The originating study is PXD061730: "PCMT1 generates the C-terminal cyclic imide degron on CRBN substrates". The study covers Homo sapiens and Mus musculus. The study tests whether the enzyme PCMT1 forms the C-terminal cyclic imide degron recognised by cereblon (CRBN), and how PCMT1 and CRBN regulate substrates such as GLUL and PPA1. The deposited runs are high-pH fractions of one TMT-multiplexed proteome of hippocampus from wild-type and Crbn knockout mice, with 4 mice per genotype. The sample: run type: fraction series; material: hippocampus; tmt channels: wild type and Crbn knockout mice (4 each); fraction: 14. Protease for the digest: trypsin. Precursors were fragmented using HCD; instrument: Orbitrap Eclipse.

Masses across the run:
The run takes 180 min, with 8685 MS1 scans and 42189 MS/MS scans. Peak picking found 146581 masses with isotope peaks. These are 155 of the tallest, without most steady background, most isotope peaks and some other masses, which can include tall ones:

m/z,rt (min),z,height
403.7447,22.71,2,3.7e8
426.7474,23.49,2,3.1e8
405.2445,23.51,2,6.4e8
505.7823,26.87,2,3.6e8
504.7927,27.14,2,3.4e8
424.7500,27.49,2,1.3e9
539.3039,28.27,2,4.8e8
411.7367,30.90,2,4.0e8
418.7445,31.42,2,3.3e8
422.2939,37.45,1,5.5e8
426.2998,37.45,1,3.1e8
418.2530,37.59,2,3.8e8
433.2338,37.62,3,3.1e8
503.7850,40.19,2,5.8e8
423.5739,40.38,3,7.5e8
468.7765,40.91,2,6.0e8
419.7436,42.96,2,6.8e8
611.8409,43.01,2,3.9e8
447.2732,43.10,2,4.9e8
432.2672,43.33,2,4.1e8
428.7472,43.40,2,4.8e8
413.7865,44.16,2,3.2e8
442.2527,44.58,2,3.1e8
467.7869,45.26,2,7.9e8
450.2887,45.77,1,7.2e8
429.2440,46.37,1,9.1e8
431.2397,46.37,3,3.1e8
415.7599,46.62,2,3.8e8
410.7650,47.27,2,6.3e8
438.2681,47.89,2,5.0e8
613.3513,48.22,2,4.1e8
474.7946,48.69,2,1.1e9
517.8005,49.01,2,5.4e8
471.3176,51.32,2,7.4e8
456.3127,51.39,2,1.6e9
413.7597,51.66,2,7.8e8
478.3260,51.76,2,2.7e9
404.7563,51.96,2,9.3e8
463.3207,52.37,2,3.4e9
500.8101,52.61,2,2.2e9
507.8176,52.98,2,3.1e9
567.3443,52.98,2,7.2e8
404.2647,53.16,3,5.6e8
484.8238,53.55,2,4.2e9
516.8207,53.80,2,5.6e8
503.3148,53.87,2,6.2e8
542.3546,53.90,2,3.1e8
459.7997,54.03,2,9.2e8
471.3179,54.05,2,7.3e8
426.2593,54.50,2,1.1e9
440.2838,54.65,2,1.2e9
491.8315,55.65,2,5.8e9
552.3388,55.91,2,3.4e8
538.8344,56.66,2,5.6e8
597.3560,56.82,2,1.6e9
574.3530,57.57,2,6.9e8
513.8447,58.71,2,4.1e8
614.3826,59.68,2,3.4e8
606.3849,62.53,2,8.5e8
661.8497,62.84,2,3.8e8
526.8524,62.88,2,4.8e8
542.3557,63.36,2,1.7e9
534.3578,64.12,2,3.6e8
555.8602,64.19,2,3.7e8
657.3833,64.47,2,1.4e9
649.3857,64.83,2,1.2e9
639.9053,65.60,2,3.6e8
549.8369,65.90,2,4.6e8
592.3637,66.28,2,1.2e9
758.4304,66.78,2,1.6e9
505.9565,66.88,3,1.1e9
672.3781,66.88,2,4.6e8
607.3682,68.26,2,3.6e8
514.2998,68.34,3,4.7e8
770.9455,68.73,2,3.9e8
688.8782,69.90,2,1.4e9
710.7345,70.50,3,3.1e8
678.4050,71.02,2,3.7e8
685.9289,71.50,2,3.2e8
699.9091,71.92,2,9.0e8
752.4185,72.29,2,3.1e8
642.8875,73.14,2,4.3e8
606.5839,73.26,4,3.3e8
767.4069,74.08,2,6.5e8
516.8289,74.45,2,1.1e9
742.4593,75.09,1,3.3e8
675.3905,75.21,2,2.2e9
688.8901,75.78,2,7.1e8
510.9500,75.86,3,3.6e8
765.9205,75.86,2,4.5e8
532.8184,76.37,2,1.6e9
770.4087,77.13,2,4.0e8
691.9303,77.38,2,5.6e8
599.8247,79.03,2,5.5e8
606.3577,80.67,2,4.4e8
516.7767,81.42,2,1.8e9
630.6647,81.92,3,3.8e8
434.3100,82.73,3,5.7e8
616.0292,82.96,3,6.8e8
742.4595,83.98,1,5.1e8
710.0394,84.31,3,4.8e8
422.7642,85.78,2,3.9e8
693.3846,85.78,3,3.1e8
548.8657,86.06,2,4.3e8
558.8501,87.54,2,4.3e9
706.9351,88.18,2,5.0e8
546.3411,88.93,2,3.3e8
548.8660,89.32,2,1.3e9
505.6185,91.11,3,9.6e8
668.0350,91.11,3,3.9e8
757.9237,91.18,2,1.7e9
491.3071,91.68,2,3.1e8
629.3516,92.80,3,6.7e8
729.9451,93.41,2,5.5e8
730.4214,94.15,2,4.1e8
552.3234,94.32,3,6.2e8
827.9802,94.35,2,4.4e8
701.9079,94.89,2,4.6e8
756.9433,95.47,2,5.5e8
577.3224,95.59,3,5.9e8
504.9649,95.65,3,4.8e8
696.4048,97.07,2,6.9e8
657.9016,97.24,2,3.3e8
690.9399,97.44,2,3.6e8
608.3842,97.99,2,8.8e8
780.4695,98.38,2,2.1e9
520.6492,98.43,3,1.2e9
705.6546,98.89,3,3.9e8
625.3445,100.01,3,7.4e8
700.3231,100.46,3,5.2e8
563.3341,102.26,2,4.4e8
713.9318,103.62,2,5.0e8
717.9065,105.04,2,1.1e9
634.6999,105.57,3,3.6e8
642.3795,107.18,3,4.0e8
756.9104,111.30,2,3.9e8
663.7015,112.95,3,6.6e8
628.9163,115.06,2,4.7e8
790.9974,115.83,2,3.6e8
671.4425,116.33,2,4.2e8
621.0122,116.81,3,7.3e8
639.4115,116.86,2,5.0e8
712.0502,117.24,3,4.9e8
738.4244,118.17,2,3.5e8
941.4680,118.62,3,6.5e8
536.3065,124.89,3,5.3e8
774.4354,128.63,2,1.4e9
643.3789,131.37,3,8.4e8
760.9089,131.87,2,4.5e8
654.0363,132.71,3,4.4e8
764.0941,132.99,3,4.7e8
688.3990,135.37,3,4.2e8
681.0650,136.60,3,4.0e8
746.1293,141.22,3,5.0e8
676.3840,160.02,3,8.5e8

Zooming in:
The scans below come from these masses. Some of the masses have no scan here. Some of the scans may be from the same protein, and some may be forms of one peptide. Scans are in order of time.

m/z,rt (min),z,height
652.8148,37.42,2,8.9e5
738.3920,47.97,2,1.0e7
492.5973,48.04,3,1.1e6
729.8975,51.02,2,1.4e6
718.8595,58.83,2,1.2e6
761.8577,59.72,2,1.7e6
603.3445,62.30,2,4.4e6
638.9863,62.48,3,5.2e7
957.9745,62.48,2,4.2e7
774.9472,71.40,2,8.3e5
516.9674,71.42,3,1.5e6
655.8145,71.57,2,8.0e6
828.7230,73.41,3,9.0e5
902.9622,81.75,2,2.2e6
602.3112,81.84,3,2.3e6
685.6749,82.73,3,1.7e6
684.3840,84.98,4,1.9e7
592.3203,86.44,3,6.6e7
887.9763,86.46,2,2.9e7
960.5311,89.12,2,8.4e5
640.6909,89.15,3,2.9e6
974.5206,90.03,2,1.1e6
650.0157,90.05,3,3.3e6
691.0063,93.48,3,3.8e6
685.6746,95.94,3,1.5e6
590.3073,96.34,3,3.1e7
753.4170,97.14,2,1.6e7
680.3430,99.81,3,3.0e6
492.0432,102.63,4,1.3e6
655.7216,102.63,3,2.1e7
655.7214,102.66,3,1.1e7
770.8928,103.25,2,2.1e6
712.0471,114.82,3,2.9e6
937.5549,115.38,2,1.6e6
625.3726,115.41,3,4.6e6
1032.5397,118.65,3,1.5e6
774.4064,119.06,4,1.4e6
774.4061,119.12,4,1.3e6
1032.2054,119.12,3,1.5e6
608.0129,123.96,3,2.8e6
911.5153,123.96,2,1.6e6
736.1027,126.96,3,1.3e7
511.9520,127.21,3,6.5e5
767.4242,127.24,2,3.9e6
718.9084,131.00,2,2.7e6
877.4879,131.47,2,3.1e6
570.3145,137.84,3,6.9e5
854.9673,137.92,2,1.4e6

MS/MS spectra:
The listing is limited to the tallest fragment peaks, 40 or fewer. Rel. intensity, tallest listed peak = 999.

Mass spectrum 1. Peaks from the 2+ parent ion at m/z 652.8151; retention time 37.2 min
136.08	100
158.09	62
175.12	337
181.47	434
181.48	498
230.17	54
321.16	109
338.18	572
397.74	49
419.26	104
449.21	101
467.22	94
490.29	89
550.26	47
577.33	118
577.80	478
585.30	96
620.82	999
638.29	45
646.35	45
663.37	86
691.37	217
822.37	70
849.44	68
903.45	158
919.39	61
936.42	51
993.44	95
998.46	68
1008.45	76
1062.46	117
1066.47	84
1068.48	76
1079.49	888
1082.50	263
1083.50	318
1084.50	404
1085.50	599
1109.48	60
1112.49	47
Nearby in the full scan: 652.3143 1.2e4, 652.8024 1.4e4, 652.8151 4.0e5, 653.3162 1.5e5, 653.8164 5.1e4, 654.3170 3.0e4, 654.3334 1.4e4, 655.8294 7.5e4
Possible peptides:
#1 [TMTpro]-NASNM[Oxidation]EYR (prob. 0.99)
From: Isoform 3 of Neuroplastin (Nptn, P97300-3) (or a close relative)
Ion assignments:
precursor-CH4SO²⁺	620.82
y(2)	338.18
y(1)	175.12
b(4)	691.37
b(6)-CH4SO	903.45
b(3)	577.33
y(2)-NH3	321.16
b(1)	419.26
y(3)-H2O	449.21
immonium Y	136.08
y(3)	467.22
b(2)	490.29
a(4)	663.37
y(7)-CH4SO	822.37
y(1)-NH3	158.09
b(7)-H2O	1112.49
y(4)-CH4SO	550.26

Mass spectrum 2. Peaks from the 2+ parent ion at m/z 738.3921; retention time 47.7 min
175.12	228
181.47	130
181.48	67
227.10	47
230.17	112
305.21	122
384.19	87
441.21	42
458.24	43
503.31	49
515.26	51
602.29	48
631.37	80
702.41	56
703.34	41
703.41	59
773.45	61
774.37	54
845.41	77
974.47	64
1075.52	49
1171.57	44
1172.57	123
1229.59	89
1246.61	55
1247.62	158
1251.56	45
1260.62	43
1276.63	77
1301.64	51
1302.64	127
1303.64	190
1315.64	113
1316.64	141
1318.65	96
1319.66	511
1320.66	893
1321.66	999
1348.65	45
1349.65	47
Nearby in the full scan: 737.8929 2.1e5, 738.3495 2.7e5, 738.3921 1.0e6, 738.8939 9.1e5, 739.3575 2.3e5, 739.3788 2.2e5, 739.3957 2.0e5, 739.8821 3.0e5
Possible peptides:
#1 [TMTpro]-PTQAATSGGPER (prob. 0.99)
From: Capping protein inhibiting regulator of actin like (Cracdl, E9Q3M9)
Ion assignments:
y(1)	175.12
whole tag	305.21
y(3)-NH3	384.19
b(3)	631.37
y(9)	845.41
b(5)	773.45
b(4)	702.41
y(8)	774.37
y(5)	515.26
b(2)	503.31
y(6)	602.29
y(4)	458.24
y(4)-NH3	441.21
y(7)	703.34

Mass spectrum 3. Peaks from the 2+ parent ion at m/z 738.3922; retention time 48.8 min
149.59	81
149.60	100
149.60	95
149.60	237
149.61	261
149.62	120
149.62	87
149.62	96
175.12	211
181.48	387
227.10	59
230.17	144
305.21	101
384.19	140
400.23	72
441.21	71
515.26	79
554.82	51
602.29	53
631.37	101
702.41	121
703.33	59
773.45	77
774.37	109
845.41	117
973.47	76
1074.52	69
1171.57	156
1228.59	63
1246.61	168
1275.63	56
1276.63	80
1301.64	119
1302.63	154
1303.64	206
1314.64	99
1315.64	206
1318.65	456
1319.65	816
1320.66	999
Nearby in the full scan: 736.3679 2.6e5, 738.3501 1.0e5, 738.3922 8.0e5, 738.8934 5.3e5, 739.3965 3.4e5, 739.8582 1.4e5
Same precursor as scan 2. Recurring here: that scan's b(4), b(5), y(1), y(5), y(6), y(7), y(8) and y(9).
Possible peptides:
#1 [TMTpro]-PTQAATSGGPER (prob. 0.99)
From: Capping protein inhibiting regulator of actin like (Cracdl, E9Q3M9)
Ion assignments:
y(1)	175.12
y(3)-NH3	384.19
b(4)	702.41
y(9)	845.41
y(8)	774.37
whole tag	305.21
b(3)	631.37
y(5)	515.26
b(5)	773.45
y(10)	973.47
y(4)-NH3	441.21
y(11)	1074.52
y(7)	703.33
y(6)	602.29

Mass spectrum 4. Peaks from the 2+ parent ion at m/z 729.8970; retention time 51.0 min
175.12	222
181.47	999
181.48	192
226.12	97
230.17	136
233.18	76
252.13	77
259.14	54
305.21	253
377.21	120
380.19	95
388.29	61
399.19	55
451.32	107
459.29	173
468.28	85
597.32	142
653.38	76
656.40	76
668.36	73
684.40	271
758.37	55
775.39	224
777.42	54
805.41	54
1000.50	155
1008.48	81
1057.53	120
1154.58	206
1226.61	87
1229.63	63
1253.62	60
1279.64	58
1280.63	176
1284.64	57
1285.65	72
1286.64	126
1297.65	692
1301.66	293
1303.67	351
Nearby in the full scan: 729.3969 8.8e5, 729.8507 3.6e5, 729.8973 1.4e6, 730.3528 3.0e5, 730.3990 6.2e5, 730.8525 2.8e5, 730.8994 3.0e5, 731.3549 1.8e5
Possible peptides:
#1 [TMTpro]-PGPQPTAETTR (prob. 0.99)
From: Beta-arrestin-1 (Arrb1, Q8BWG8)
Ion assignments:
b(4)	684.40
whole tag	305.21
y(7)	775.39
y(1)	175.12
b(2)	459.29
y(9)	1000.50
y(3)	377.21
y(10)	1057.53
int GPQP	380.19
a(4)	656.40
y(7)-NH3	758.37
int PTAE	399.19
y(2)-NH3	259.14

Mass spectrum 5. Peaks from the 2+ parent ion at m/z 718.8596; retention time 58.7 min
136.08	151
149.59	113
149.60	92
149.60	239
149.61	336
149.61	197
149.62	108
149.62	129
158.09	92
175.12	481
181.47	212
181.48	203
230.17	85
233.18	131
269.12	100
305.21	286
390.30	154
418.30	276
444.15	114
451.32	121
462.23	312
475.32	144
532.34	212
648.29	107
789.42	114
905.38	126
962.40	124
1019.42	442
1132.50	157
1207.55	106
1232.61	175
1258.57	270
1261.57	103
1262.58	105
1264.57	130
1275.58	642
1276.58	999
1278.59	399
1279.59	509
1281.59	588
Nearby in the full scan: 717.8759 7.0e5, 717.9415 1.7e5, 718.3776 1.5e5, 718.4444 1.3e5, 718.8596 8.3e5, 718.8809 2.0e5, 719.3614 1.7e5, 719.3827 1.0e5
Possible peptides:
#1 [TMTpro]-LGGPC[Carbamidomethyl]GESAER (prob. 0.99)
From: Sal-like protein 2 (Sall2, A0A2I3BQV4)
Ion assignments:
y(1)	175.12
y(10)	1019.42
y(4)	462.23
whole tag	305.21
b(1)	418.30
b(3)	532.34
a(1)	390.30
b(2)	475.32
y(8)	905.38
y(9)	962.40
b(5)	789.42
int PC[Carbamidomethyl]GE	444.15
y(6)	648.29
y(1)-NH3	158.09

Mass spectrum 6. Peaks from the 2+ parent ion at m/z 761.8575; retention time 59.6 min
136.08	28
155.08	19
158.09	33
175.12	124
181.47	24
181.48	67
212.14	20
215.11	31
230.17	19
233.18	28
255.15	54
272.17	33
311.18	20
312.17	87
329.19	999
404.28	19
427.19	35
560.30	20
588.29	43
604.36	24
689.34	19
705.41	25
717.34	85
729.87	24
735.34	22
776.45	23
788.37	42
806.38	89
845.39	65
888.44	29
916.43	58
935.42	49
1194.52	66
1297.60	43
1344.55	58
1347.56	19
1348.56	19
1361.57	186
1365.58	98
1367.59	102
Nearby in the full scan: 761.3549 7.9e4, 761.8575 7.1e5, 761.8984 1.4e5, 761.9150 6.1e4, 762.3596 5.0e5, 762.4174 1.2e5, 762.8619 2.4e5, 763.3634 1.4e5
Possible peptides: unassigned

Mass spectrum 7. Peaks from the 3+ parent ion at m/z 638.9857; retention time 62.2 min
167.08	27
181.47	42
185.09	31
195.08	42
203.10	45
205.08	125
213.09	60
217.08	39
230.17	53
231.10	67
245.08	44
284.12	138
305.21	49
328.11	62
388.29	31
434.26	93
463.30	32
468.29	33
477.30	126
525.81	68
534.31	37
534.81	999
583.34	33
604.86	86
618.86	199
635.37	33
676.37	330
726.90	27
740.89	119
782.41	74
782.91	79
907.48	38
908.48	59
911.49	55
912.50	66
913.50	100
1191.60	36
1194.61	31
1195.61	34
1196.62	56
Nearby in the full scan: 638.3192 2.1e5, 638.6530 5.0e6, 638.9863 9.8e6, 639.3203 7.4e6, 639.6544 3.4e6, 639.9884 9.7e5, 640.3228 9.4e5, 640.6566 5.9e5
Possible peptides:
#1 [TMTpro]-ESK[TMTpro]DPADETEAD (prob. 0.99)
From: Stathmin (Stmn1, P54227)
Ion assignments:
b(4)²⁺	534.81
b(7)²⁺	676.37
b(6)²⁺	618.86
int DPA	284.12
b(3)²⁺	477.30
y(2)	205.08
b(8)²⁺	740.89
b(1)	434.26
b(9)-H2O²⁺ isotope	782.91
b(9)-H2O²⁺	782.41
b(4)-H2O²⁺	525.81
int ET	231.10
int DP	213.09
whole tag	305.21
int ET-CO	203.10
int DE	245.08
int DE-CO	217.08
b(3)-H2O²⁺	468.29
b(5)²⁺	583.34
int SK[TMTpro]D	635.37
int DP-CO	185.09

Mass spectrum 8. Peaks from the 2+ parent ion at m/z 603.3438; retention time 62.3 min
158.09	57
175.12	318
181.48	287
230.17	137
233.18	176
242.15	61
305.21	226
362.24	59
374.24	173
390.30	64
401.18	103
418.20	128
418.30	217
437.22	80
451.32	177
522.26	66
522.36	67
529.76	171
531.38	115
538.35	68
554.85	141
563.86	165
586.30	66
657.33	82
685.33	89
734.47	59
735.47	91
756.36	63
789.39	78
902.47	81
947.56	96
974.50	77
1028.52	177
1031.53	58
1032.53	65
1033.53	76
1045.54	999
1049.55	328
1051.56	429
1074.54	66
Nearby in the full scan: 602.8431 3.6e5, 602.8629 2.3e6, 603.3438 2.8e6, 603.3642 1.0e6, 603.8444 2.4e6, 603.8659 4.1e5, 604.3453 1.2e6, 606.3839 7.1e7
Possible peptides: none found

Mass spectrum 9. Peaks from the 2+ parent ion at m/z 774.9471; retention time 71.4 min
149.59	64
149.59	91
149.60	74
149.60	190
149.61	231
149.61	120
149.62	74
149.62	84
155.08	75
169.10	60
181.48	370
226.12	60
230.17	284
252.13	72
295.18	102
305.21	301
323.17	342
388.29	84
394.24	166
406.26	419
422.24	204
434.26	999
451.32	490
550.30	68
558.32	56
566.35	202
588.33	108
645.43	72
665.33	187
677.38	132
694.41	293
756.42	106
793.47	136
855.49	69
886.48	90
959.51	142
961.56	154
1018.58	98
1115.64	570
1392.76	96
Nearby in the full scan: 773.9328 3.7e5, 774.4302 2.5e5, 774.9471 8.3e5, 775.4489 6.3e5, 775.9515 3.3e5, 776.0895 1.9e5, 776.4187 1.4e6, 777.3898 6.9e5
Possible peptides:
#1 [TMTpro]-EPGPAVQDK[TMTpro] (prob. 0.99)
From: Capping protein inhibiting regulator of actin like (Cracdl, E9Q3M9)
Ion assignments:
b(1)	434.26
y(8)	1115.64
y(1)	451.32
a(1)	406.26
int PGPA	323.17
whole tag	305.21
y(3)	694.41
int PGPAV	422.24
y(2)	566.35
y(6)	961.56
y(4)	793.47
y(3)-NH3	677.38
b(3)	588.33
b(5)	756.42
y(7)	1018.58
int PG	155.08
int PGP	252.13
b(6)	855.49
int PGPAVQ	550.30
int PA	169.10
int GPA	226.12
y(8)²⁺	558.32

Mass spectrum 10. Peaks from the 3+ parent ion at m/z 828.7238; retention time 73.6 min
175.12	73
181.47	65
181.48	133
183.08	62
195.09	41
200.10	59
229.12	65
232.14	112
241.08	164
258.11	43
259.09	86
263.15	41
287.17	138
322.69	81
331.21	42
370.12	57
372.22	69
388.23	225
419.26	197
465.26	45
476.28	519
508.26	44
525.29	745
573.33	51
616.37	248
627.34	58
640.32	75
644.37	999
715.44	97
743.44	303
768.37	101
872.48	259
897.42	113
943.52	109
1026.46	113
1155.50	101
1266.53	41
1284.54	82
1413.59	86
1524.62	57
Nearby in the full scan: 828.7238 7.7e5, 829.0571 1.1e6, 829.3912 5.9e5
Possible peptides:
#1 [TMTpro]-NGPAVEAQEEEEEQDHGVGR (prob. 0.99)
From: Serine/threonine-protein kinase TAO1 (Taok1, Q5F2E8)
Ion assignments:
b(4)	644.37
y(5)	525.29
b(2)	476.28
b(5)	743.44
b(6)	872.48
a(4)	616.37
y(4)	388.23
b(1)	419.26
int EE-H2O	241.08
y(9)	1026.46
y(8)	897.42
y(2)	232.14
b(7)	943.52
y(7)	768.37
y(10)	1155.50
a(5)	715.44
int EE	259.09
y(12)	1413.59
y(11)	1284.54
y(6)	640.32
y(1)	175.12
int VE	229.12
int AQ	200.10
b(4)-NH3	627.34
y(13)-NH3	1524.62
b(3)	573.33
y(5)-NH3	508.26
int QE	258.11
y(3)	331.21
y(5)²⁺	263.15
y(11)-H2O	1266.53
int HG	195.09

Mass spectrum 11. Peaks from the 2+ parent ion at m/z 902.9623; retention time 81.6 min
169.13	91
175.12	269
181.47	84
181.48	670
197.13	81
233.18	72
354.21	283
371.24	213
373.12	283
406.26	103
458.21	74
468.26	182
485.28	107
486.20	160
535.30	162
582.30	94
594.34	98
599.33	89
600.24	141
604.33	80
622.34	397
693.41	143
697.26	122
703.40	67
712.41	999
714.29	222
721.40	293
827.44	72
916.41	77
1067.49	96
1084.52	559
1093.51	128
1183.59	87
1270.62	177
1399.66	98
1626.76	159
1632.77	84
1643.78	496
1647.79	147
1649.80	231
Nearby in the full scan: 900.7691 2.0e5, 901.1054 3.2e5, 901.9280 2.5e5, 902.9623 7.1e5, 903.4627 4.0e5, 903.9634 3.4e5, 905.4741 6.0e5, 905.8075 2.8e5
Possible peptides:
#1 [TMTpro]-TESVPC[Carbamidomethyl]DINNPVR (prob. 0.99)
From: Kinase suppressor of Ras 2 (Ksr2, Q3UVC0)
Ion assignments:
y(6)	712.41
y(9)	1084.52
b(3)	622.34
b(4)	721.40
int PC[Carbamidomethyl]D	373.12
y(3)-NH3	354.21
y(1)	175.12
int PC[Carbamidomethyl]DINN	714.29
y(3)	371.24
y(4)-NH3	468.26
y(11)	1270.62
b(2)	535.30
int PC[Carbamidomethyl]DI	486.20
a(4)	693.41
int PC[Carbamidomethyl]DIN	600.24
b(7)	1093.51
y(4)	485.28
b(1)	406.26
a(3)	594.34
y(12)	1399.66
y(9)-NH3	1067.49
y(5)-NH3	582.30
int VP-CO	169.13
y(5)	599.33
y(10)	1183.59
int VP	197.13
b(3)-H2O	604.33
y(7)	827.44
b(4)-H2O	703.40

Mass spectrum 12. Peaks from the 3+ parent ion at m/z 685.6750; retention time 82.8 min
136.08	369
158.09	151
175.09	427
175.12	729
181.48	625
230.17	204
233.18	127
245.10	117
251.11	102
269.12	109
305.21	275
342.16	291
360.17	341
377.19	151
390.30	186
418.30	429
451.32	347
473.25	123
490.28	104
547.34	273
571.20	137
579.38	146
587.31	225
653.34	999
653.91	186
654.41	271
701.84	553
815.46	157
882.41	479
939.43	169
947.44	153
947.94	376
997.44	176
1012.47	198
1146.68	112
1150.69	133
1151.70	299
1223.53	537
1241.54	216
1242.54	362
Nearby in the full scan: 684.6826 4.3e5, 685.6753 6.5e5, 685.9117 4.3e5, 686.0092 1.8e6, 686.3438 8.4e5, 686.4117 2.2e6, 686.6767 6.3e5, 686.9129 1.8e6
Possible peptides:
#1 [TMTpro]-IEREPEDNDYLW[Oxidation]R (prob. 0.90)
From: Anion exchange protein (Slc4a4, E9Q8N8)
Ion assignments:
y(4)	653.34
y(1)	175.12
b(9)²⁺	701.84
y(9)	1223.53
y(6)	882.41
b(1)	418.30
immonium Y	136.08
y(2)-NH3	360.17
whole tag	305.21
b(2)	547.34
b(7)²⁺	587.31
a(1)	390.30
y(7)	997.44
b(4)-NH3	815.46
y(1)-NH3	158.09
y(2)	377.19
int PEDND	571.20
y(3)-NH3	473.25
y(3)	490.28

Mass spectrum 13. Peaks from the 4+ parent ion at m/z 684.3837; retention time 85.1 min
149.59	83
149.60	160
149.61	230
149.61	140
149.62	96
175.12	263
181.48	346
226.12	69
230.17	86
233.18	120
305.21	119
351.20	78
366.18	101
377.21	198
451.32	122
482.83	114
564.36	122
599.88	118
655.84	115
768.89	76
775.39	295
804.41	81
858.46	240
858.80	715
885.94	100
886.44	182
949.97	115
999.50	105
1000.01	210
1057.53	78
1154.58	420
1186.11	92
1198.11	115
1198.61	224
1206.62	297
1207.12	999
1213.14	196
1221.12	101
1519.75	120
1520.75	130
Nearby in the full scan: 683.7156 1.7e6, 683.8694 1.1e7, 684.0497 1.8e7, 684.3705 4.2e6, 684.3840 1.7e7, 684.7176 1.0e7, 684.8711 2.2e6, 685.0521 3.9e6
Relative to scan 4, this peptide measures about 1275.73 Da heavier. Recurring here: scan 4's y(1), y(3), y(7) and y(10).
Possible peptides:
#1 [TMTpro]-K[TMTpro]VQYAPERPGPQPTAETTR (prob. 0.99)
From: Beta-arrestin-1 (Arrb1, Q8BWG8)
Ion assignments:
y(11)	1154.58
y(7)	775.39
y(1)	175.12
y(18)²⁺ isotope	1000.01
y(3)	377.21
y(16)²⁺ isotope	886.44
y(14)-NH3 isotope	1520.75
b(4)²⁺	564.36
y(14)-NH3	1519.75
whole tag	305.21
b(5)²⁺	599.88
y(17)²⁺	949.97
y(12)²⁺	655.84
b(3)²⁺	482.83
y(18)²⁺	999.50
y(16)²⁺	885.94
y(15)²⁺	804.41
y(10)	1057.53
y(14)²⁺	768.89

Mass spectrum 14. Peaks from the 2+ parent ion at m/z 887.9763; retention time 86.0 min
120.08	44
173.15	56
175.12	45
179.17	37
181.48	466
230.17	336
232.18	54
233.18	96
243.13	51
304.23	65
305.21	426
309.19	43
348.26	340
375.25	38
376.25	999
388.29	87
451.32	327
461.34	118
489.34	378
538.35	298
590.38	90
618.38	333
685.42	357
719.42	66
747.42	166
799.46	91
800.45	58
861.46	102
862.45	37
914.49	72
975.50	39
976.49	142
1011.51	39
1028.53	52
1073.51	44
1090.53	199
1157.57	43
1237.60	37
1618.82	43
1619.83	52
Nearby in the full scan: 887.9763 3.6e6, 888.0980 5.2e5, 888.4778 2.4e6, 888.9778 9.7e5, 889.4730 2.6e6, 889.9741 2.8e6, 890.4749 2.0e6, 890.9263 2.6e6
Possible peptides:
#1 [TMTpro]-AIEENNN[Deamidated]FSK[TMTpro] (prob. 0.75)
#2 [TMTpro]-AIEENN[Deamidated]NFSK[TMTpro] (prob. 0.10)
#3 [TMTpro]-ALEENN[Deamidated]NFSK[TMTpro] (prob. 0.10)
From: Stathmin (Stmn1, P54227) (or a close relative)
Ion assignments (first sequence):
b(1)	376.25
whole tag	305.21
b(2)	489.34
y(3)	685.42
a(1)	348.26
b(3)	618.38
y(1)	451.32
y(2)	538.35
b(7)	1090.53
b(4)	747.42
a(2)	461.34
b(5)	861.46
a(3)	590.38
y(5)	914.49
a(4)	719.42
y(4)	800.45
y(6)	1028.53
int IE	243.13
b(7)-NH3	1073.51
immonium F	120.08
y(7)	1157.57
y(6)-NH3	1011.51
b(6)	975.50
b(8)	1237.60

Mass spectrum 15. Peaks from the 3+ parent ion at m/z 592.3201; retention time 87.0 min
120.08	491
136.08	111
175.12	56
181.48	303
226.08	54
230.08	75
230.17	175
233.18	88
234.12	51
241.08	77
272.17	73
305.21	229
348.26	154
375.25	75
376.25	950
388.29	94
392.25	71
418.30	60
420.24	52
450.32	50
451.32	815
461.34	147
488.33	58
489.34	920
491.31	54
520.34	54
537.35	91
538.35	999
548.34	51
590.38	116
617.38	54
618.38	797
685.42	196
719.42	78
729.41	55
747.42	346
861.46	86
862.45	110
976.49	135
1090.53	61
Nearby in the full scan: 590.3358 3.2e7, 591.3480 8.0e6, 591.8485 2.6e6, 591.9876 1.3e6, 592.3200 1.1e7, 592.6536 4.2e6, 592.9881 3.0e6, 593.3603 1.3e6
Possible peptides:
#1 [TMTpro]-AIEENN[Deamidated]NFSK[TMTpro] (prob. 0.40)
#2 [TMTpro]-AIEEN[Deamidated]NNFSK[TMTpro] (prob. 0.30)
#3 [TMTpro]-ALEEN[Deamidated]NNFSK[TMTpro] (prob. 0.30)
From: Stathmin (Stmn1, P54227) (or a close relative)
Ion assignments (first sequence):
y(2)	538.35
b(1)	376.25
b(2)	489.34
y(1)	451.32
b(3)	618.38
immonium F	120.08
b(4)	747.42
whole tag	305.21
y(3)	685.42
a(1)	348.26
a(2)	461.34
b(6)	976.49
a(3)	590.38
b(5)	861.46
a(4)	719.42
int NN[Deamidated]	230.08
b(7)	1090.53
b(4)-H2O	729.41
y(2)-H2O	520.34

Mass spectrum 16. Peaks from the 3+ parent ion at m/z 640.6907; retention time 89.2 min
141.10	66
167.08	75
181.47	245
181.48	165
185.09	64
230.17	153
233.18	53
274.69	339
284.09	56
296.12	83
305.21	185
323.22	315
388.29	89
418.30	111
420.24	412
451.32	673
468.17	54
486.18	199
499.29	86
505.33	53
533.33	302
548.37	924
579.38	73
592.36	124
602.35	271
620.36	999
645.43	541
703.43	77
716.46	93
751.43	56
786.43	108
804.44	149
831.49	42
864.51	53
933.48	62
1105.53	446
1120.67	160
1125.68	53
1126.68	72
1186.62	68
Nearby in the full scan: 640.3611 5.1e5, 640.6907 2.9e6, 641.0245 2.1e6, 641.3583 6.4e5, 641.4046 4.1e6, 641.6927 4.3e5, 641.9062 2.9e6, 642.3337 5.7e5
Possible peptides:
#1 [TMTpro]-DLSPSEGDVAPPK[TMTpro] (prob. 0.99)
From: Capping protein inhibiting regulator of actin like (Cracdl, E9Q3M9)
Ion assignments:
b(3)	620.36
y(2)	548.37
y(1)	451.32
y(3)	645.43
b(8)	1105.53
b(1)	420.24
y(2)²⁺	274.69
y(3)²⁺	323.22
b(2)	533.33
b(3)-H2O	602.35
int PSEGD	486.18
whole tag	305.21
b(5)	804.44
a(3)	592.36
b(5)-H2O	786.43
y(4)	716.46
int SP-H2O	167.08
y(9)-NH3	1186.62
int SP	185.09
b(6)	933.48
a(2)	505.33

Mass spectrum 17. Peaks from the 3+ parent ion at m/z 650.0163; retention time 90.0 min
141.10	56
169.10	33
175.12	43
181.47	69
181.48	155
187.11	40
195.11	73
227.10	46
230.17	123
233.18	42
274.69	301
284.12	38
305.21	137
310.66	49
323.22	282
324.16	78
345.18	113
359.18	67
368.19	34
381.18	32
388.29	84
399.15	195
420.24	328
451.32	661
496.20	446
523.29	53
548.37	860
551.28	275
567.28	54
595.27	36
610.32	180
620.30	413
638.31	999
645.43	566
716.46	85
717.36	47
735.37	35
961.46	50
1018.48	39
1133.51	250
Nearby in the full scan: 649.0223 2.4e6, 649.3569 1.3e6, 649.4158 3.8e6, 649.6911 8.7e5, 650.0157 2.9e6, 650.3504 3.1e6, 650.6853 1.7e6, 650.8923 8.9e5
Possible peptides:
#1 [TMTpro]-DMSPPEGDVAPPK[TMTpro] (prob. 0.99)
From: Capping protein inhibiting regulator of actin like (Cracdl, E9Q3M9)
Ion assignments:
b(3)	638.31
y(2)	548.37
y(1)	451.32
y(3)	645.43
int PPEGD	496.20
b(3)-H2O	620.30
b(1)	420.24
y(2)²⁺	274.69
y(3)²⁺	323.22
b(2)	551.28
b(8)	1133.51
int PEGD	399.15
a(3)	610.32
whole tag	305.21
y(4)	716.46
int PPE	324.16
int PP	195.11
int AP-CO	141.10
a(2)	523.29
b(6)	961.46
b(4)-H2O	717.36
int PE	227.10
b(7)	1018.48
int PEG	284.12
int PPEGDV	595.27
b(4)	735.37
int AP	169.10
int PPEG	381.18

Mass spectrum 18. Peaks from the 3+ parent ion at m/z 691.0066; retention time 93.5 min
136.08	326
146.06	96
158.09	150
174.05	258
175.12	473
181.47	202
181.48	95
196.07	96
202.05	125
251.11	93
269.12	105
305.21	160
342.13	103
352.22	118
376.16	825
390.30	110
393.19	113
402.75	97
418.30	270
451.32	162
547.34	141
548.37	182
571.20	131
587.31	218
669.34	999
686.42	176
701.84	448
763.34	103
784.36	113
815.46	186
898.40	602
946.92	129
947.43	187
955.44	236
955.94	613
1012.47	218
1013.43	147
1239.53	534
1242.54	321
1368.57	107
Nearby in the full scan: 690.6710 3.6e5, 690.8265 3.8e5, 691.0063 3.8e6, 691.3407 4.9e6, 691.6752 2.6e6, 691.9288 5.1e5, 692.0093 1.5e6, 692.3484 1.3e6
Compared with scan 12, the neutral mass is about 15.99 Da heavier. Shared peaks include scan 12's b(1), b(2), b(7)²⁺, b(9)²⁺ and y(1). Shifted by that mass: that scan's y(2) to 393.19, y(4) to 669.34, y(6) to 898.40, y(7) to 1013.43, y(9) to 1239.53.
Possible peptides:
#1 [TMTpro]-IEREPEDNDYLW[Dioxidation]R (prob. 0.90)
From: Anion exchange protein (Slc4a4, E9Q8N8)
Ion assignments:
y(4)	669.34
y(2)-NH3	376.16
y(6)	898.40
y(9)	1239.53
y(1)	175.12
b(9)²⁺	701.84
immonium Y	136.08
b(1)	418.30
b(7)²⁺	587.31
b(4)-NH3	815.46
b(3)-NH3	686.42
whole tag	305.21
y(1)-NH3	158.09
y(7)	1013.43
b(2)	547.34
int PEDND	571.20
b(3)²⁺	352.22
y(2)	393.19
y(5)	784.36
a(1)	390.30
y(10)	1368.57
int PED	342.13

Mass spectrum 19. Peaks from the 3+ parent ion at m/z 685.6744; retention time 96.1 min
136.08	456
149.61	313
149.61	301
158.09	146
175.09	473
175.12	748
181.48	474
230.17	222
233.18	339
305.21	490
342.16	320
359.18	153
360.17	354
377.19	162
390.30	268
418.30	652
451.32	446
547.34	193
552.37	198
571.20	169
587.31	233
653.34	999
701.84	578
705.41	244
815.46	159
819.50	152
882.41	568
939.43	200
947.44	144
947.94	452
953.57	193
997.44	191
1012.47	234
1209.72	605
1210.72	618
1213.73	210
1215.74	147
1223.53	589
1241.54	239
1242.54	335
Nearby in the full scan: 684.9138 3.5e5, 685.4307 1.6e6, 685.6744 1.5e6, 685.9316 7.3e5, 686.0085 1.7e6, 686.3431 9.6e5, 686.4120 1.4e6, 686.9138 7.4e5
The same precursor as scan 12, but 13 min later. The peaks in common include that scan's b(7)²⁺, b(9)²⁺, y(1), y(2), y(4), y(6), y(7) and y(9).
Possible peptides:
#1 [TMTpro]-IEREPEDNDYLW[Oxidation]R (prob. 0.90)
From: Anion exchange protein (Slc4a4, E9Q8N8)
Ion assignments:
y(4)	653.34
y(1)	175.12
b(1)	418.30
y(9)	1223.53
b(9)²⁺	701.84
y(6)	882.41
whole tag	305.21
immonium Y	136.08
y(2)-NH3	360.17
a(1)	390.30
b(7)²⁺	587.31
b(2)	547.34
y(7)	997.44
int PEDND	571.20
y(2)	377.19
b(4)-NH3	815.46
y(2)-H2O	359.18
y(1)-NH3	158.09

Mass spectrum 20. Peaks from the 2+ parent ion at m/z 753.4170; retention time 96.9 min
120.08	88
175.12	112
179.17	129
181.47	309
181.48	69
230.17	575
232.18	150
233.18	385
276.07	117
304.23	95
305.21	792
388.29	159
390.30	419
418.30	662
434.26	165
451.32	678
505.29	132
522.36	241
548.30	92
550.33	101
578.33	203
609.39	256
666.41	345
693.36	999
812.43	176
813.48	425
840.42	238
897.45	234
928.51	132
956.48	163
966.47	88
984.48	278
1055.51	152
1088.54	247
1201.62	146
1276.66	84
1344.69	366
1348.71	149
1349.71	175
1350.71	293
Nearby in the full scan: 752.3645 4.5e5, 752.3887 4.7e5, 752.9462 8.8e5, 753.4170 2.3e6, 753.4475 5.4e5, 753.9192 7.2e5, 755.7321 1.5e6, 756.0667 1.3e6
Possible peptides:
#1 [TMTpro]-LC[Carbamidomethyl]DFGSAK[TMTpro] (prob. 0.99)
From: Glycogen synthase kinase-3 beta (Gsk3b, Q9WV60) (or a close relative)
Ion assignments:
b(3)	693.36
whole tag	305.21
y(1)	451.32
b(1)	418.30
y(5)	813.48
a(1)	390.30
y(4)	666.41
b(6)	984.48
y(3)	609.39
y(7)	1088.54
y(2)	522.36
b(4)	840.42
b(5)	897.45
b(2)	578.33
a(4)	812.43
a(6)	956.48
b(7)	1055.51
y(6)	928.51
int C[Carbamidomethyl]D	276.07
a(2)	550.33
immonium F	120.08
b(6)-H2O	966.47

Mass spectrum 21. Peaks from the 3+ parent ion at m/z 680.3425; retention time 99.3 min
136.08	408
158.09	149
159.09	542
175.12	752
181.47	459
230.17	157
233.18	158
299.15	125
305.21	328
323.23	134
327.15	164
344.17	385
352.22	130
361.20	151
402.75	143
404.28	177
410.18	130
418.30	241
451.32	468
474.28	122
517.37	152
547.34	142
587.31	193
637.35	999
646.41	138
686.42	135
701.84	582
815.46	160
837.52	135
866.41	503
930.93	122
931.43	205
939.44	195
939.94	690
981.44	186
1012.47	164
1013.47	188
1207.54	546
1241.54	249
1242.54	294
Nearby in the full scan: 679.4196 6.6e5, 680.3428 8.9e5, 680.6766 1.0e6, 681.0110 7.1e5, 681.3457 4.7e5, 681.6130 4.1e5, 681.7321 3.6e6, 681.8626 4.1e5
Against scan 19, this peptide measures about 16.00 Da lighter. Shared peaks include scan 19's b(1), b(2), b(7)²⁺, b(9)²⁺ and y(1). Moved by the same mass: that scan's y(2) to 361.20, y(4) to 637.35, y(6) to 866.41, y(7) to 981.44, y(9) to 1207.54.
Possible peptides:
#1 [TMTpro]-IEREPEDNDYLWR (prob. 0.99)
From: Anion exchange protein (Slc4a4, E9Q8N8)
Ion assignments:
y(4)	637.35
y(1)	175.12
b(9)²⁺	701.84
y(9)	1207.54
immonium W	159.09
y(6)	866.41
immonium Y	136.08
y(2)-NH3	344.17
whole tag	305.21
b(1)	418.30
b(7)²⁺	587.31
y(7)	981.44
b(4)-NH3	815.46
y(2)	361.20
y(1)-NH3	158.09
b(2)	547.34
b(3)-NH3	686.42
b(3)²⁺	352.22
y(3)	474.28

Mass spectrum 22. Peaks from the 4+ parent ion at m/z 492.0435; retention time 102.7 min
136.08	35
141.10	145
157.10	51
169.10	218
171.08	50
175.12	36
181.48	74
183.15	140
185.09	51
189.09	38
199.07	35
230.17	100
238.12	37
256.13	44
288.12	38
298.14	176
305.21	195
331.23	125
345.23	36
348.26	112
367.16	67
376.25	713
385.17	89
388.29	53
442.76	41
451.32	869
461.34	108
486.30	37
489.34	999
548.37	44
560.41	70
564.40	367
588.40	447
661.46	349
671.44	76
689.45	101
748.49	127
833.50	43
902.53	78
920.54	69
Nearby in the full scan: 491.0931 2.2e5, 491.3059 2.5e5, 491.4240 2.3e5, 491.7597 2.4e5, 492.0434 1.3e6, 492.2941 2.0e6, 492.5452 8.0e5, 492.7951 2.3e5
Possible peptides:
#1 [TMTpro]-ALVTSGSPAESPLK[TMTpro] (prob. 0.99)
From: Capping protein inhibiting regulator of actin like (Cracdl, E9Q3M9)
Ion assignments:
b(2)	489.34
y(1)	451.32
b(1)	376.25
b(3)	588.40
y(2)	564.40
y(3)	661.46
int PA	169.10
whole tag	305.21
int PAE	298.14
int PA-CO	141.10
y(4)	748.49
y(3)²⁺	331.23
a(1)	348.26
a(2)	461.34
b(4)	689.45
int SPAE	385.17
b(7)-H2O	902.53
b(4)-H2O	671.44
a(3)	560.41
b(7)	920.54
int SP	185.09
int SP-CO	157.10
int TS-H2O	171.08
int SPA	256.13
b(6)	833.50
int TS	189.09
int AES	288.12
int SPA-H2O	238.12

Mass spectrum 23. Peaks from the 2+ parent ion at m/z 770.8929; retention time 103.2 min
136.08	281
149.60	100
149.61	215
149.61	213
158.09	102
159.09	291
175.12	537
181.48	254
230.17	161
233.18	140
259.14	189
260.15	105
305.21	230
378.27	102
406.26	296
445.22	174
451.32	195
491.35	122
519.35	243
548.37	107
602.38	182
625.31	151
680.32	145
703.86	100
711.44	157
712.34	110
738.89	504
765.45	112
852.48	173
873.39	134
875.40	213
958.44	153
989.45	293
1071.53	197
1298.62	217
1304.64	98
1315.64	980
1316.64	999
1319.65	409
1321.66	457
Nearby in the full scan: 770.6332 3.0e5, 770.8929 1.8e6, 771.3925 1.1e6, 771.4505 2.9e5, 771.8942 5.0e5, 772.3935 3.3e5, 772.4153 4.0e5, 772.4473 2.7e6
Possible peptides:
#1 [TMTpro]-TLM[Oxidation]YSYWTR (prob. 0.99)
From: Isoform 3 of Neuroplastin (Nptn, P97300-3) (or a close relative)
Ion assignments:
y(1)	175.12
precursor-CH4SO²⁺	738.89
b(1)	406.26
immonium W	159.09
immonium Y	136.08
b(2)	519.35
whole tag	305.21
y(6)	875.40
y(8)-CH4SO	1071.53
y(2)-NH3	259.14
b(3)-CH4SO	602.38
y(3)-NH3	445.22
b(5)-CH4SO	852.48
y(7)-CH4SO	958.44
y(4)	625.31
a(2)	491.35
b(4)-CH4SO	765.45
y(5)	712.34
a(1)	378.27
y(1)-NH3	158.09

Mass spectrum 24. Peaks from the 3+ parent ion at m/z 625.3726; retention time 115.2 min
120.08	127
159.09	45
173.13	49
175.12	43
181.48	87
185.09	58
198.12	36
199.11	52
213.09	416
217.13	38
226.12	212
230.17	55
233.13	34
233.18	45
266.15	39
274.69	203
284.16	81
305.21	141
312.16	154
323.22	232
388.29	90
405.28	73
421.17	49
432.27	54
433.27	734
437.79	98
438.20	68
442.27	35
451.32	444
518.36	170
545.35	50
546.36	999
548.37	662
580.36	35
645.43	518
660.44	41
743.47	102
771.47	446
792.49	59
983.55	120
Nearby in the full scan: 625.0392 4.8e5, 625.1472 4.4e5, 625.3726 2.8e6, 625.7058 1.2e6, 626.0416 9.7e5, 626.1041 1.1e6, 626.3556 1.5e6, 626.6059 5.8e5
Possible peptides:
#1 [TMTpro]-QIPQPDVFPPK[TMTpro] (prob. 0.99)
From: Plasma membrane calcium-transporting ATPase 4 (Atp2b4, Q6Q477)
Ion assignments:
b(2)	546.36
b(1)	433.27
y(2)	548.37
y(3)	645.43
b(4)	771.47
y(1)	451.32
int PD	213.09
y(3)²⁺	323.22
int PQ	226.12
y(2)²⁺	274.69
a(2)	518.36
int PDV	312.16
whole tag	305.21
immonium F	120.08
b(6)	983.55
a(4)	743.47
a(1)	405.28
int PQPD	438.20
y(4)	792.49
int PD-CO	185.09
int PQ-CO	198.12

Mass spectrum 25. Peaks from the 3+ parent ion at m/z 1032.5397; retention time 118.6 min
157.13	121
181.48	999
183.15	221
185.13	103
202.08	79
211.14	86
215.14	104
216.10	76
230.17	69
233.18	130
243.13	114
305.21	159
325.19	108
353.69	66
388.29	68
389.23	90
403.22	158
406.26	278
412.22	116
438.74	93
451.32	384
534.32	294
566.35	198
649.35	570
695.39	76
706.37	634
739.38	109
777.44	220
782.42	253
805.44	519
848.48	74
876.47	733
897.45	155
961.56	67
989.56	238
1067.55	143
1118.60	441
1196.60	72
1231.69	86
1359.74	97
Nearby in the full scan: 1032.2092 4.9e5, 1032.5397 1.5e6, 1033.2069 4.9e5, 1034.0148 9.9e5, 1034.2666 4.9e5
Possible peptides:
#1 [TMTpro]-TQDGVALEIQPLNSQEGLDSEDK[TMTpro] picked at isotope +1 (prob. 0.99)
From: Plasma membrane calcium-transporting ATPase 4 (Atp2b4, Q6Q477)
Ion assignments:
b(6)	876.47
b(4)	706.37
b(3)	649.35
b(5)	805.44
b(8)	1118.60
y(1)	451.32
b(2)	534.32
b(1)	406.26
y(4)	782.42
b(7)	989.56
int PL-CO	183.15
a(5)	777.44
y(2)	566.35
whole tag	305.21
y(5)	897.45
y(7)	1067.55
int AL-CO	157.13
int PLNS	412.22
int LE	243.13
int PLN	325.19
int LE-CO	215.14
int AL	185.13
b(10)	1359.74
int PL	211.14
b(9)	1231.69
int NS	202.08
int SQ	216.10
y(3)	695.39
a(6)	848.48
y(8)	1196.60
a(7)	961.56

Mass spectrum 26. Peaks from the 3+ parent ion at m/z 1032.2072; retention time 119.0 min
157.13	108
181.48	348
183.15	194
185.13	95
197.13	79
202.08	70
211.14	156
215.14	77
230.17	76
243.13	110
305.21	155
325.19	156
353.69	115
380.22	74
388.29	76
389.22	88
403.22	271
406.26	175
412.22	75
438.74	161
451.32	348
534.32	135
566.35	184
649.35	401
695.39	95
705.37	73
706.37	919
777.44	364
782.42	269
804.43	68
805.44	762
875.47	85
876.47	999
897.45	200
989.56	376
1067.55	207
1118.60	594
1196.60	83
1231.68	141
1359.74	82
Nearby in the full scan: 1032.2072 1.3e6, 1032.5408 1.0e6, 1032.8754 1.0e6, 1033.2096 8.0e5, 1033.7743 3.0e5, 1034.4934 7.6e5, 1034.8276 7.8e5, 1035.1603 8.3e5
Possible peptides:
#1 [TMTpro]-TQDGVALEIQPLNSQEGLDSEDK[TMTpro] (prob. 0.99)
From: Plasma membrane calcium-transporting ATPase 4 (Atp2b4, Q6Q477)
Ion assignments:
b(6)	876.47
b(4)	706.37
b(5)	805.44
b(8)	1118.60
b(3)	649.35
b(7)	989.56
a(5)	777.44
y(1)	451.32
y(4)	782.42
y(7)	1067.55
y(5)	897.45
int PL-CO	183.15
y(2)	566.35
b(1)	406.26
int PL	211.14
int PLN	325.19
whole tag	305.21
b(9)	1231.68
b(2)	534.32
int LE	243.13
int AL-CO	157.13
int AL	185.13
y(3)	695.39
y(8)	1196.60
b(10)	1359.74
int LE-CO	215.14
int PLNS	412.22
int NS	202.08

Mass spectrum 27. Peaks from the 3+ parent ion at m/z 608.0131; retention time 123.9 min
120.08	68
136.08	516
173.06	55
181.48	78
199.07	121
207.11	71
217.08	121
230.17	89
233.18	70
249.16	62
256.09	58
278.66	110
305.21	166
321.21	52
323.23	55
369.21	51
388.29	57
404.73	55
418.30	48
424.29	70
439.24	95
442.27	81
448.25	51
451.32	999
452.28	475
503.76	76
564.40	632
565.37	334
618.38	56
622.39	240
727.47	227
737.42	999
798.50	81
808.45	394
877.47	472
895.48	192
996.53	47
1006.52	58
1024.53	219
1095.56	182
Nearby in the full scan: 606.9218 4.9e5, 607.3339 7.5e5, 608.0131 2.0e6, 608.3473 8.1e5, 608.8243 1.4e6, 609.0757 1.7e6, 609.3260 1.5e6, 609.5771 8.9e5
Possible peptides:
#1 [TMTpro]-FLGDASEAYLK[TMTpro] (prob. 0.99)
From: Zinc finger FYVE domain-containing protein 1 (Zfyve1, Q810J8)
Ion assignments:
y(1)	451.32
b(4)	737.42
y(2)	564.40
immonium Y	136.08
b(1)	452.28
b(6)-H2O	877.47
b(5)	808.45
b(2)	565.37
b(3)	622.39
y(3)	727.47
b(7)	1024.53
b(6)	895.48
b(8)	1095.56
whole tag	305.21
int SE-H2O	199.07
int SE	217.08
y(4)	798.50
a(1)	424.29
immonium F	120.08
b(7)-H2O	1006.52
int GD	173.06
a(7)	996.53

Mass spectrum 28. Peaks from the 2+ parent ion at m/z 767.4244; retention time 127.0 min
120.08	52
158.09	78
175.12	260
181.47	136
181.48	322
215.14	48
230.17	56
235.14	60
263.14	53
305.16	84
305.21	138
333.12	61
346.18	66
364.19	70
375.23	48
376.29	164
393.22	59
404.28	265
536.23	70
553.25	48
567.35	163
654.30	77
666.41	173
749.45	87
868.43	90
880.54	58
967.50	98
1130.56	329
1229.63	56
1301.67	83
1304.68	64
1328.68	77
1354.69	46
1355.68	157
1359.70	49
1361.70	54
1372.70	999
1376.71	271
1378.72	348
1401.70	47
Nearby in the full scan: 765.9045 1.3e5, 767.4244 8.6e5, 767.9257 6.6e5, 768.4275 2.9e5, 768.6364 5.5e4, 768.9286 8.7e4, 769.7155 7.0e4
Possible peptides:
#1 [TMTpro]-VYVTLTC[Carbamidomethyl]AFR (prob. 0.99)
From: Beta-arrestin-1 (Arrb1, Q8BWG8) (or a close relative)
Ion assignments:
y(9)	1130.56
b(1)	404.28
y(1)	175.12
b(3)	666.41
a(1)	376.29
b(2)	567.35
whole tag	305.21
y(8)	967.50
y(7)	868.43
b(4)-H2O	749.45
y(2)-NH3	305.16
y(1)-NH3	158.09
y(5)	654.30
y(4)-NH3	536.23
int YVT	364.19
int YVT-H2O	346.18
int TC[Carbamidomethyl]A	333.12
y(3)	393.22
b(5)	880.54
immonium F	120.08
y(4)	553.25

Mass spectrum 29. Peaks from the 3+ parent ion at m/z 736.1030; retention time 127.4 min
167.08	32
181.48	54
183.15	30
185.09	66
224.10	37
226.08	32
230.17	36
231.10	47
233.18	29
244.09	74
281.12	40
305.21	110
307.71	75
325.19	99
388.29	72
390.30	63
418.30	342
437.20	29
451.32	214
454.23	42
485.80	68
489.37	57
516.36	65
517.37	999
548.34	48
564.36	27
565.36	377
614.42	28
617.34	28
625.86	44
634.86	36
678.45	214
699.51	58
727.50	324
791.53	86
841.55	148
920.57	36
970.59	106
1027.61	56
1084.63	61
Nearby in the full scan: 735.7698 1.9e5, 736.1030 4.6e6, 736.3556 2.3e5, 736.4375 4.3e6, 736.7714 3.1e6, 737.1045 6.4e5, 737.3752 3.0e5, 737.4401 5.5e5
Possible peptides:
#1 [TMTpro]-LVPINEGGTTELLNK[TMTpro] (prob. 0.99)
From: Leucine zipper transcription factor-like protein 1 (Lztfl1, Q9JHQ5)
Ion assignments:
b(2)	517.37
y(2)	565.36
b(1)	418.30
b(4)	727.50
y(3)	678.45
y(1)	451.32
b(5)	841.55
whole tag	305.21
b(6)	970.59
int PIN	325.19
y(4)	791.53
int NE	244.09
a(1)	390.30
b(8)	1084.63
a(4)	699.51
a(2)	489.37
b(7)	1027.61
y(2)-NH3	548.34
int TE	231.10
int PINE	454.23
y(5)	920.57
int NE-H2O	226.08
b(3)	614.42

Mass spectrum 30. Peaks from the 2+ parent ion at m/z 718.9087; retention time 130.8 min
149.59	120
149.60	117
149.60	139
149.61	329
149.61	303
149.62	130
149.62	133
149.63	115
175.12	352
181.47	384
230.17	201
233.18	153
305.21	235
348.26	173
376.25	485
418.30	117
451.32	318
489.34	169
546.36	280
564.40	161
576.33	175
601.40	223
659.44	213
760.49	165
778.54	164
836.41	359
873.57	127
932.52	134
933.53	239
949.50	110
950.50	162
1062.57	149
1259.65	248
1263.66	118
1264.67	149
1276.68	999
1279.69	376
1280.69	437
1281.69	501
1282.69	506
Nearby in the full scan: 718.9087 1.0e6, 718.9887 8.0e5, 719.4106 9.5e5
Possible peptides:
#1 [TMTpro]-AEAMEILLSR (prob. 0.99)
From: Spermatogenesis-associated serine-rich protein 2 (Spats2, Q8K1N4)
Ion assignments:
b(1)	376.25
b(5)	836.41
y(1)	175.12
whole tag	305.21
y(5)	601.40
b(3)	576.33
a(1)	348.26
y(8)	932.52
b(6)	949.50
Likely interfering peptide: [TMTpro]-ALGITLIK[TMTpro] (2+), giving y(1) 451.32, b(2) 489.34, b(3) 546.36, y(2) 564.40, b(4) 659.44, b(5) 760.49, y(4) 778.54, b(6) 873.57

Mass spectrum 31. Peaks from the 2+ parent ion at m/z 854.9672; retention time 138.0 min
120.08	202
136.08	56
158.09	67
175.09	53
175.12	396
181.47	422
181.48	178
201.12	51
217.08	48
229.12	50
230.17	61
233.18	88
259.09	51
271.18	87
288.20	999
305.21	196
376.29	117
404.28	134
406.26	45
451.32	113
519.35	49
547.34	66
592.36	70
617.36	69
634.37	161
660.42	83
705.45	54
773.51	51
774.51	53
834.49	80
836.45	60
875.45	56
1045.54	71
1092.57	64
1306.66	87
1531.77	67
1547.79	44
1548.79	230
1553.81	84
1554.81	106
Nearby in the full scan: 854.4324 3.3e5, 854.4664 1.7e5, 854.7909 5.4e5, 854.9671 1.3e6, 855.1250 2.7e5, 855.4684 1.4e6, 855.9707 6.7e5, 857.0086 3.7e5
Possible peptides:
#1 [TMTpro]-VTSLEEELTDLR (prob. 0.99)
From: FK506-binding protein 15 (Fkbp15, Q6P9Q6)
Ion assignments:
y(2)	288.20
y(1)	175.12
whole tag	305.21
b(1)	404.28
a(1)	376.29
y(2)-NH3	271.18
b(5)	834.49
b(3)	592.36
y(5)	617.36
y(1)-NH3	158.09
b(7)	1092.57
y(7)	875.45
b(4)	705.45
int EE	259.09
int SL	201.12
int DL	229.12
int TD	217.08

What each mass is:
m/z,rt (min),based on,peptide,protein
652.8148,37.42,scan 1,[TMTpro]-NASNM[Oxidation]EYR,Nptn (or a close relative)
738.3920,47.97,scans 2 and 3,[TMTpro]-PTQAATSGGPER,Cracdl
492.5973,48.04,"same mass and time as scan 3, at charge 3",[TMTpro]-PTQAATSGGPER,Cracdl
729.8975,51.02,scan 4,[TMTpro]-PGPQPTAETTR,Arrb1
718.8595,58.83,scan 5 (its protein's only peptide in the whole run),[TMTpro]-LGGPC[Carbamidomethyl]GESAER,Sall2 (rests on one peptide)
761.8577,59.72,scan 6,unknown,-
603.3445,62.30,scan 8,unknown,-
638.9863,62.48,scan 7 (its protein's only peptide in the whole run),[TMTpro]-ESK[TMTpro]DPADETEAD,Stmn1 (rests on one peptide)
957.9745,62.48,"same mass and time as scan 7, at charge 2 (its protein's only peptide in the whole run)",[TMTpro]-ESK[TMTpro]DPADETEAD,Stmn1 (rests on one peptide)
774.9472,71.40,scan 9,[TMTpro]-EPGPAVQDK[TMTpro],Cracdl
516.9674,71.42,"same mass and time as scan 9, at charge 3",[TMTpro]-EPGPAVQDK[TMTpro],Cracdl
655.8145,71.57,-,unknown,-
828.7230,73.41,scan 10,[TMTpro]-NGPAVEAQEEEEEQDHGVGR,Taok1
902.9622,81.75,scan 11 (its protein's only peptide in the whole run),[TMTpro]-TESVPC[Carbamidomethyl]DINNPVR,Ksr2 (rests on one peptide)
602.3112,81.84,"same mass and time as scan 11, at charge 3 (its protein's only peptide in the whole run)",[TMTpro]-TESVPC[Carbamidomethyl]DINNPVR,Ksr2 (rests on one peptide)
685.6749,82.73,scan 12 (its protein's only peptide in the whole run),[TMTpro]-IEREPEDNDYLW[Oxidation]R,Slc4a4 (rests on one peptide)
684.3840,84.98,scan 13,[TMTpro]-K[TMTpro]VQYAPERPGPQPTAETTR,Arrb1
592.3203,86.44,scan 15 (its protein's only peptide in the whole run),[TMTpro]-AIEENN[Deamidated]NFSK[TMTpro] (site uncertain),Stmn1 (or a close relative) (rests on one peptide)
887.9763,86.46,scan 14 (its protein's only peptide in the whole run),[TMTpro]-AIEENNN[Deamidated]FSK[TMTpro] (site uncertain),Stmn1 (or a close relative) (rests on one peptide)
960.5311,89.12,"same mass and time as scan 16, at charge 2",[TMTpro]-DLSPSEGDVAPPK[TMTpro],Cracdl
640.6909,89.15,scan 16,[TMTpro]-DLSPSEGDVAPPK[TMTpro],Cracdl
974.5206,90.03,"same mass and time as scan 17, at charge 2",[TMTpro]-DMSPPEGDVAPPK[TMTpro],Cracdl
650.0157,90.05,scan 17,[TMTpro]-DMSPPEGDVAPPK[TMTpro],Cracdl
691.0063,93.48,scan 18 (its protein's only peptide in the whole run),[TMTpro]-IEREPEDNDYLW[Dioxidation]R,Slc4a4 (rests on one peptide)
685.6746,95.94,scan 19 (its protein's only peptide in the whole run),[TMTpro]-IEREPEDNDYLW[Oxidation]R,Slc4a4 (rests on one peptide)
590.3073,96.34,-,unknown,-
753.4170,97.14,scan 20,[TMTpro]-LC[Carbamidomethyl]DFGSAK[TMTpro],Gsk3b (or a close relative)
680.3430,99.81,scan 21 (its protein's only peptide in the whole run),[TMTpro]-IEREPEDNDYLWR,Slc4a4 (rests on one peptide)
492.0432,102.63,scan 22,[TMTpro]-ALVTSGSPAESPLK[TMTpro],Cracdl
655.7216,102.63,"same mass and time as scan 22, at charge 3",[TMTpro]-ALVTSGSPAESPLK[TMTpro],Cracdl
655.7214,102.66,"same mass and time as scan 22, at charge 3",[TMTpro]-ALVTSGSPAESPLK[TMTpro],Cracdl
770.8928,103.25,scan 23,[TMTpro]-TLM[Oxidation]YSYWTR,Nptn (or a close relative)
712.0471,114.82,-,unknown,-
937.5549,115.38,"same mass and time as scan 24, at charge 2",[TMTpro]-QIPQPDVFPPK[TMTpro],Atp2b4
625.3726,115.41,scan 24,[TMTpro]-QIPQPDVFPPK[TMTpro],Atp2b4
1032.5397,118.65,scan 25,[TMTpro]-TQDGVALEIQPLNSQEGLDSEDK[TMTpro] picked at isotope +1,Atp2b4
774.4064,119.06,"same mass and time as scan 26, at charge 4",[TMTpro]-TQDGVALEIQPLNSQEGLDSEDK[TMTpro],Atp2b4
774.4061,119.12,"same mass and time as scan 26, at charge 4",[TMTpro]-TQDGVALEIQPLNSQEGLDSEDK[TMTpro],Atp2b4
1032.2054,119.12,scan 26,[TMTpro]-TQDGVALEIQPLNSQEGLDSEDK[TMTpro],Atp2b4
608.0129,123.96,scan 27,[TMTpro]-FLGDASEAYLK[TMTpro],Zfyve1
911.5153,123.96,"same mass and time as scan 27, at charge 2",[TMTpro]-FLGDASEAYLK[TMTpro],Zfyve1
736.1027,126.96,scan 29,[TMTpro]-LVPINEGGTTELLNK[TMTpro],Lztfl1
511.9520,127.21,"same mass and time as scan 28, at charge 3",[TMTpro]-VYVTLTC[Carbamidomethyl]AFR,Arrb1 (or a close relative)
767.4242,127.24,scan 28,[TMTpro]-VYVTLTC[Carbamidomethyl]AFR,Arrb1 (or a close relative)
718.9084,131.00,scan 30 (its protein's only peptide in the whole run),[TMTpro]-AEAMEILLSR,Spats2 (rests on one peptide)
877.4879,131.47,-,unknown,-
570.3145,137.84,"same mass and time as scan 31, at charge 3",[TMTpro]-VTSLEEELTDLR,Fkbp15
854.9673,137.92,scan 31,[TMTpro]-VTSLEEELTDLR,Fkbp15

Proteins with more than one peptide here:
- Scans 1 and 23: 2 peptides of Isoform 3 of Neuroplastin (Nptn, P97300-3). These scans cover residues 61-69 and 80-87 of its 277 residues. Each could also come from a close relative.
- Scans 2, 3, 9, 16, 17 and 22: 5 peptides of Capping protein inhibiting regulator of actin like (Cracdl, E9Q3M9). These scans cover residues 505-517, 610-622, 724-746 and 756-767 of its 1175 residues.
- Scans 4, 13 and 28: 3 peptides of Beta-arrestin-1 (Arrb1, Q8BWG8). These scans cover residues 53-62 and 170-188 of its 418 residues. 1 of the peptides could also come from a close relative.
- Scans 7, 14 and 15: 2 peptides of Stathmin (Stmn1, P54227). These scans cover residues 86-95 and 138-149 of its 149 residues. 1 of the peptides could also come from a close relative.
- Scans 24, 25 and 26: 2 peptides of Plasma membrane calcium-transporting ATPase 4 (Atp2b4, Q6Q477). These scans cover residues 316-338 and 490-500 of its 1205 residues.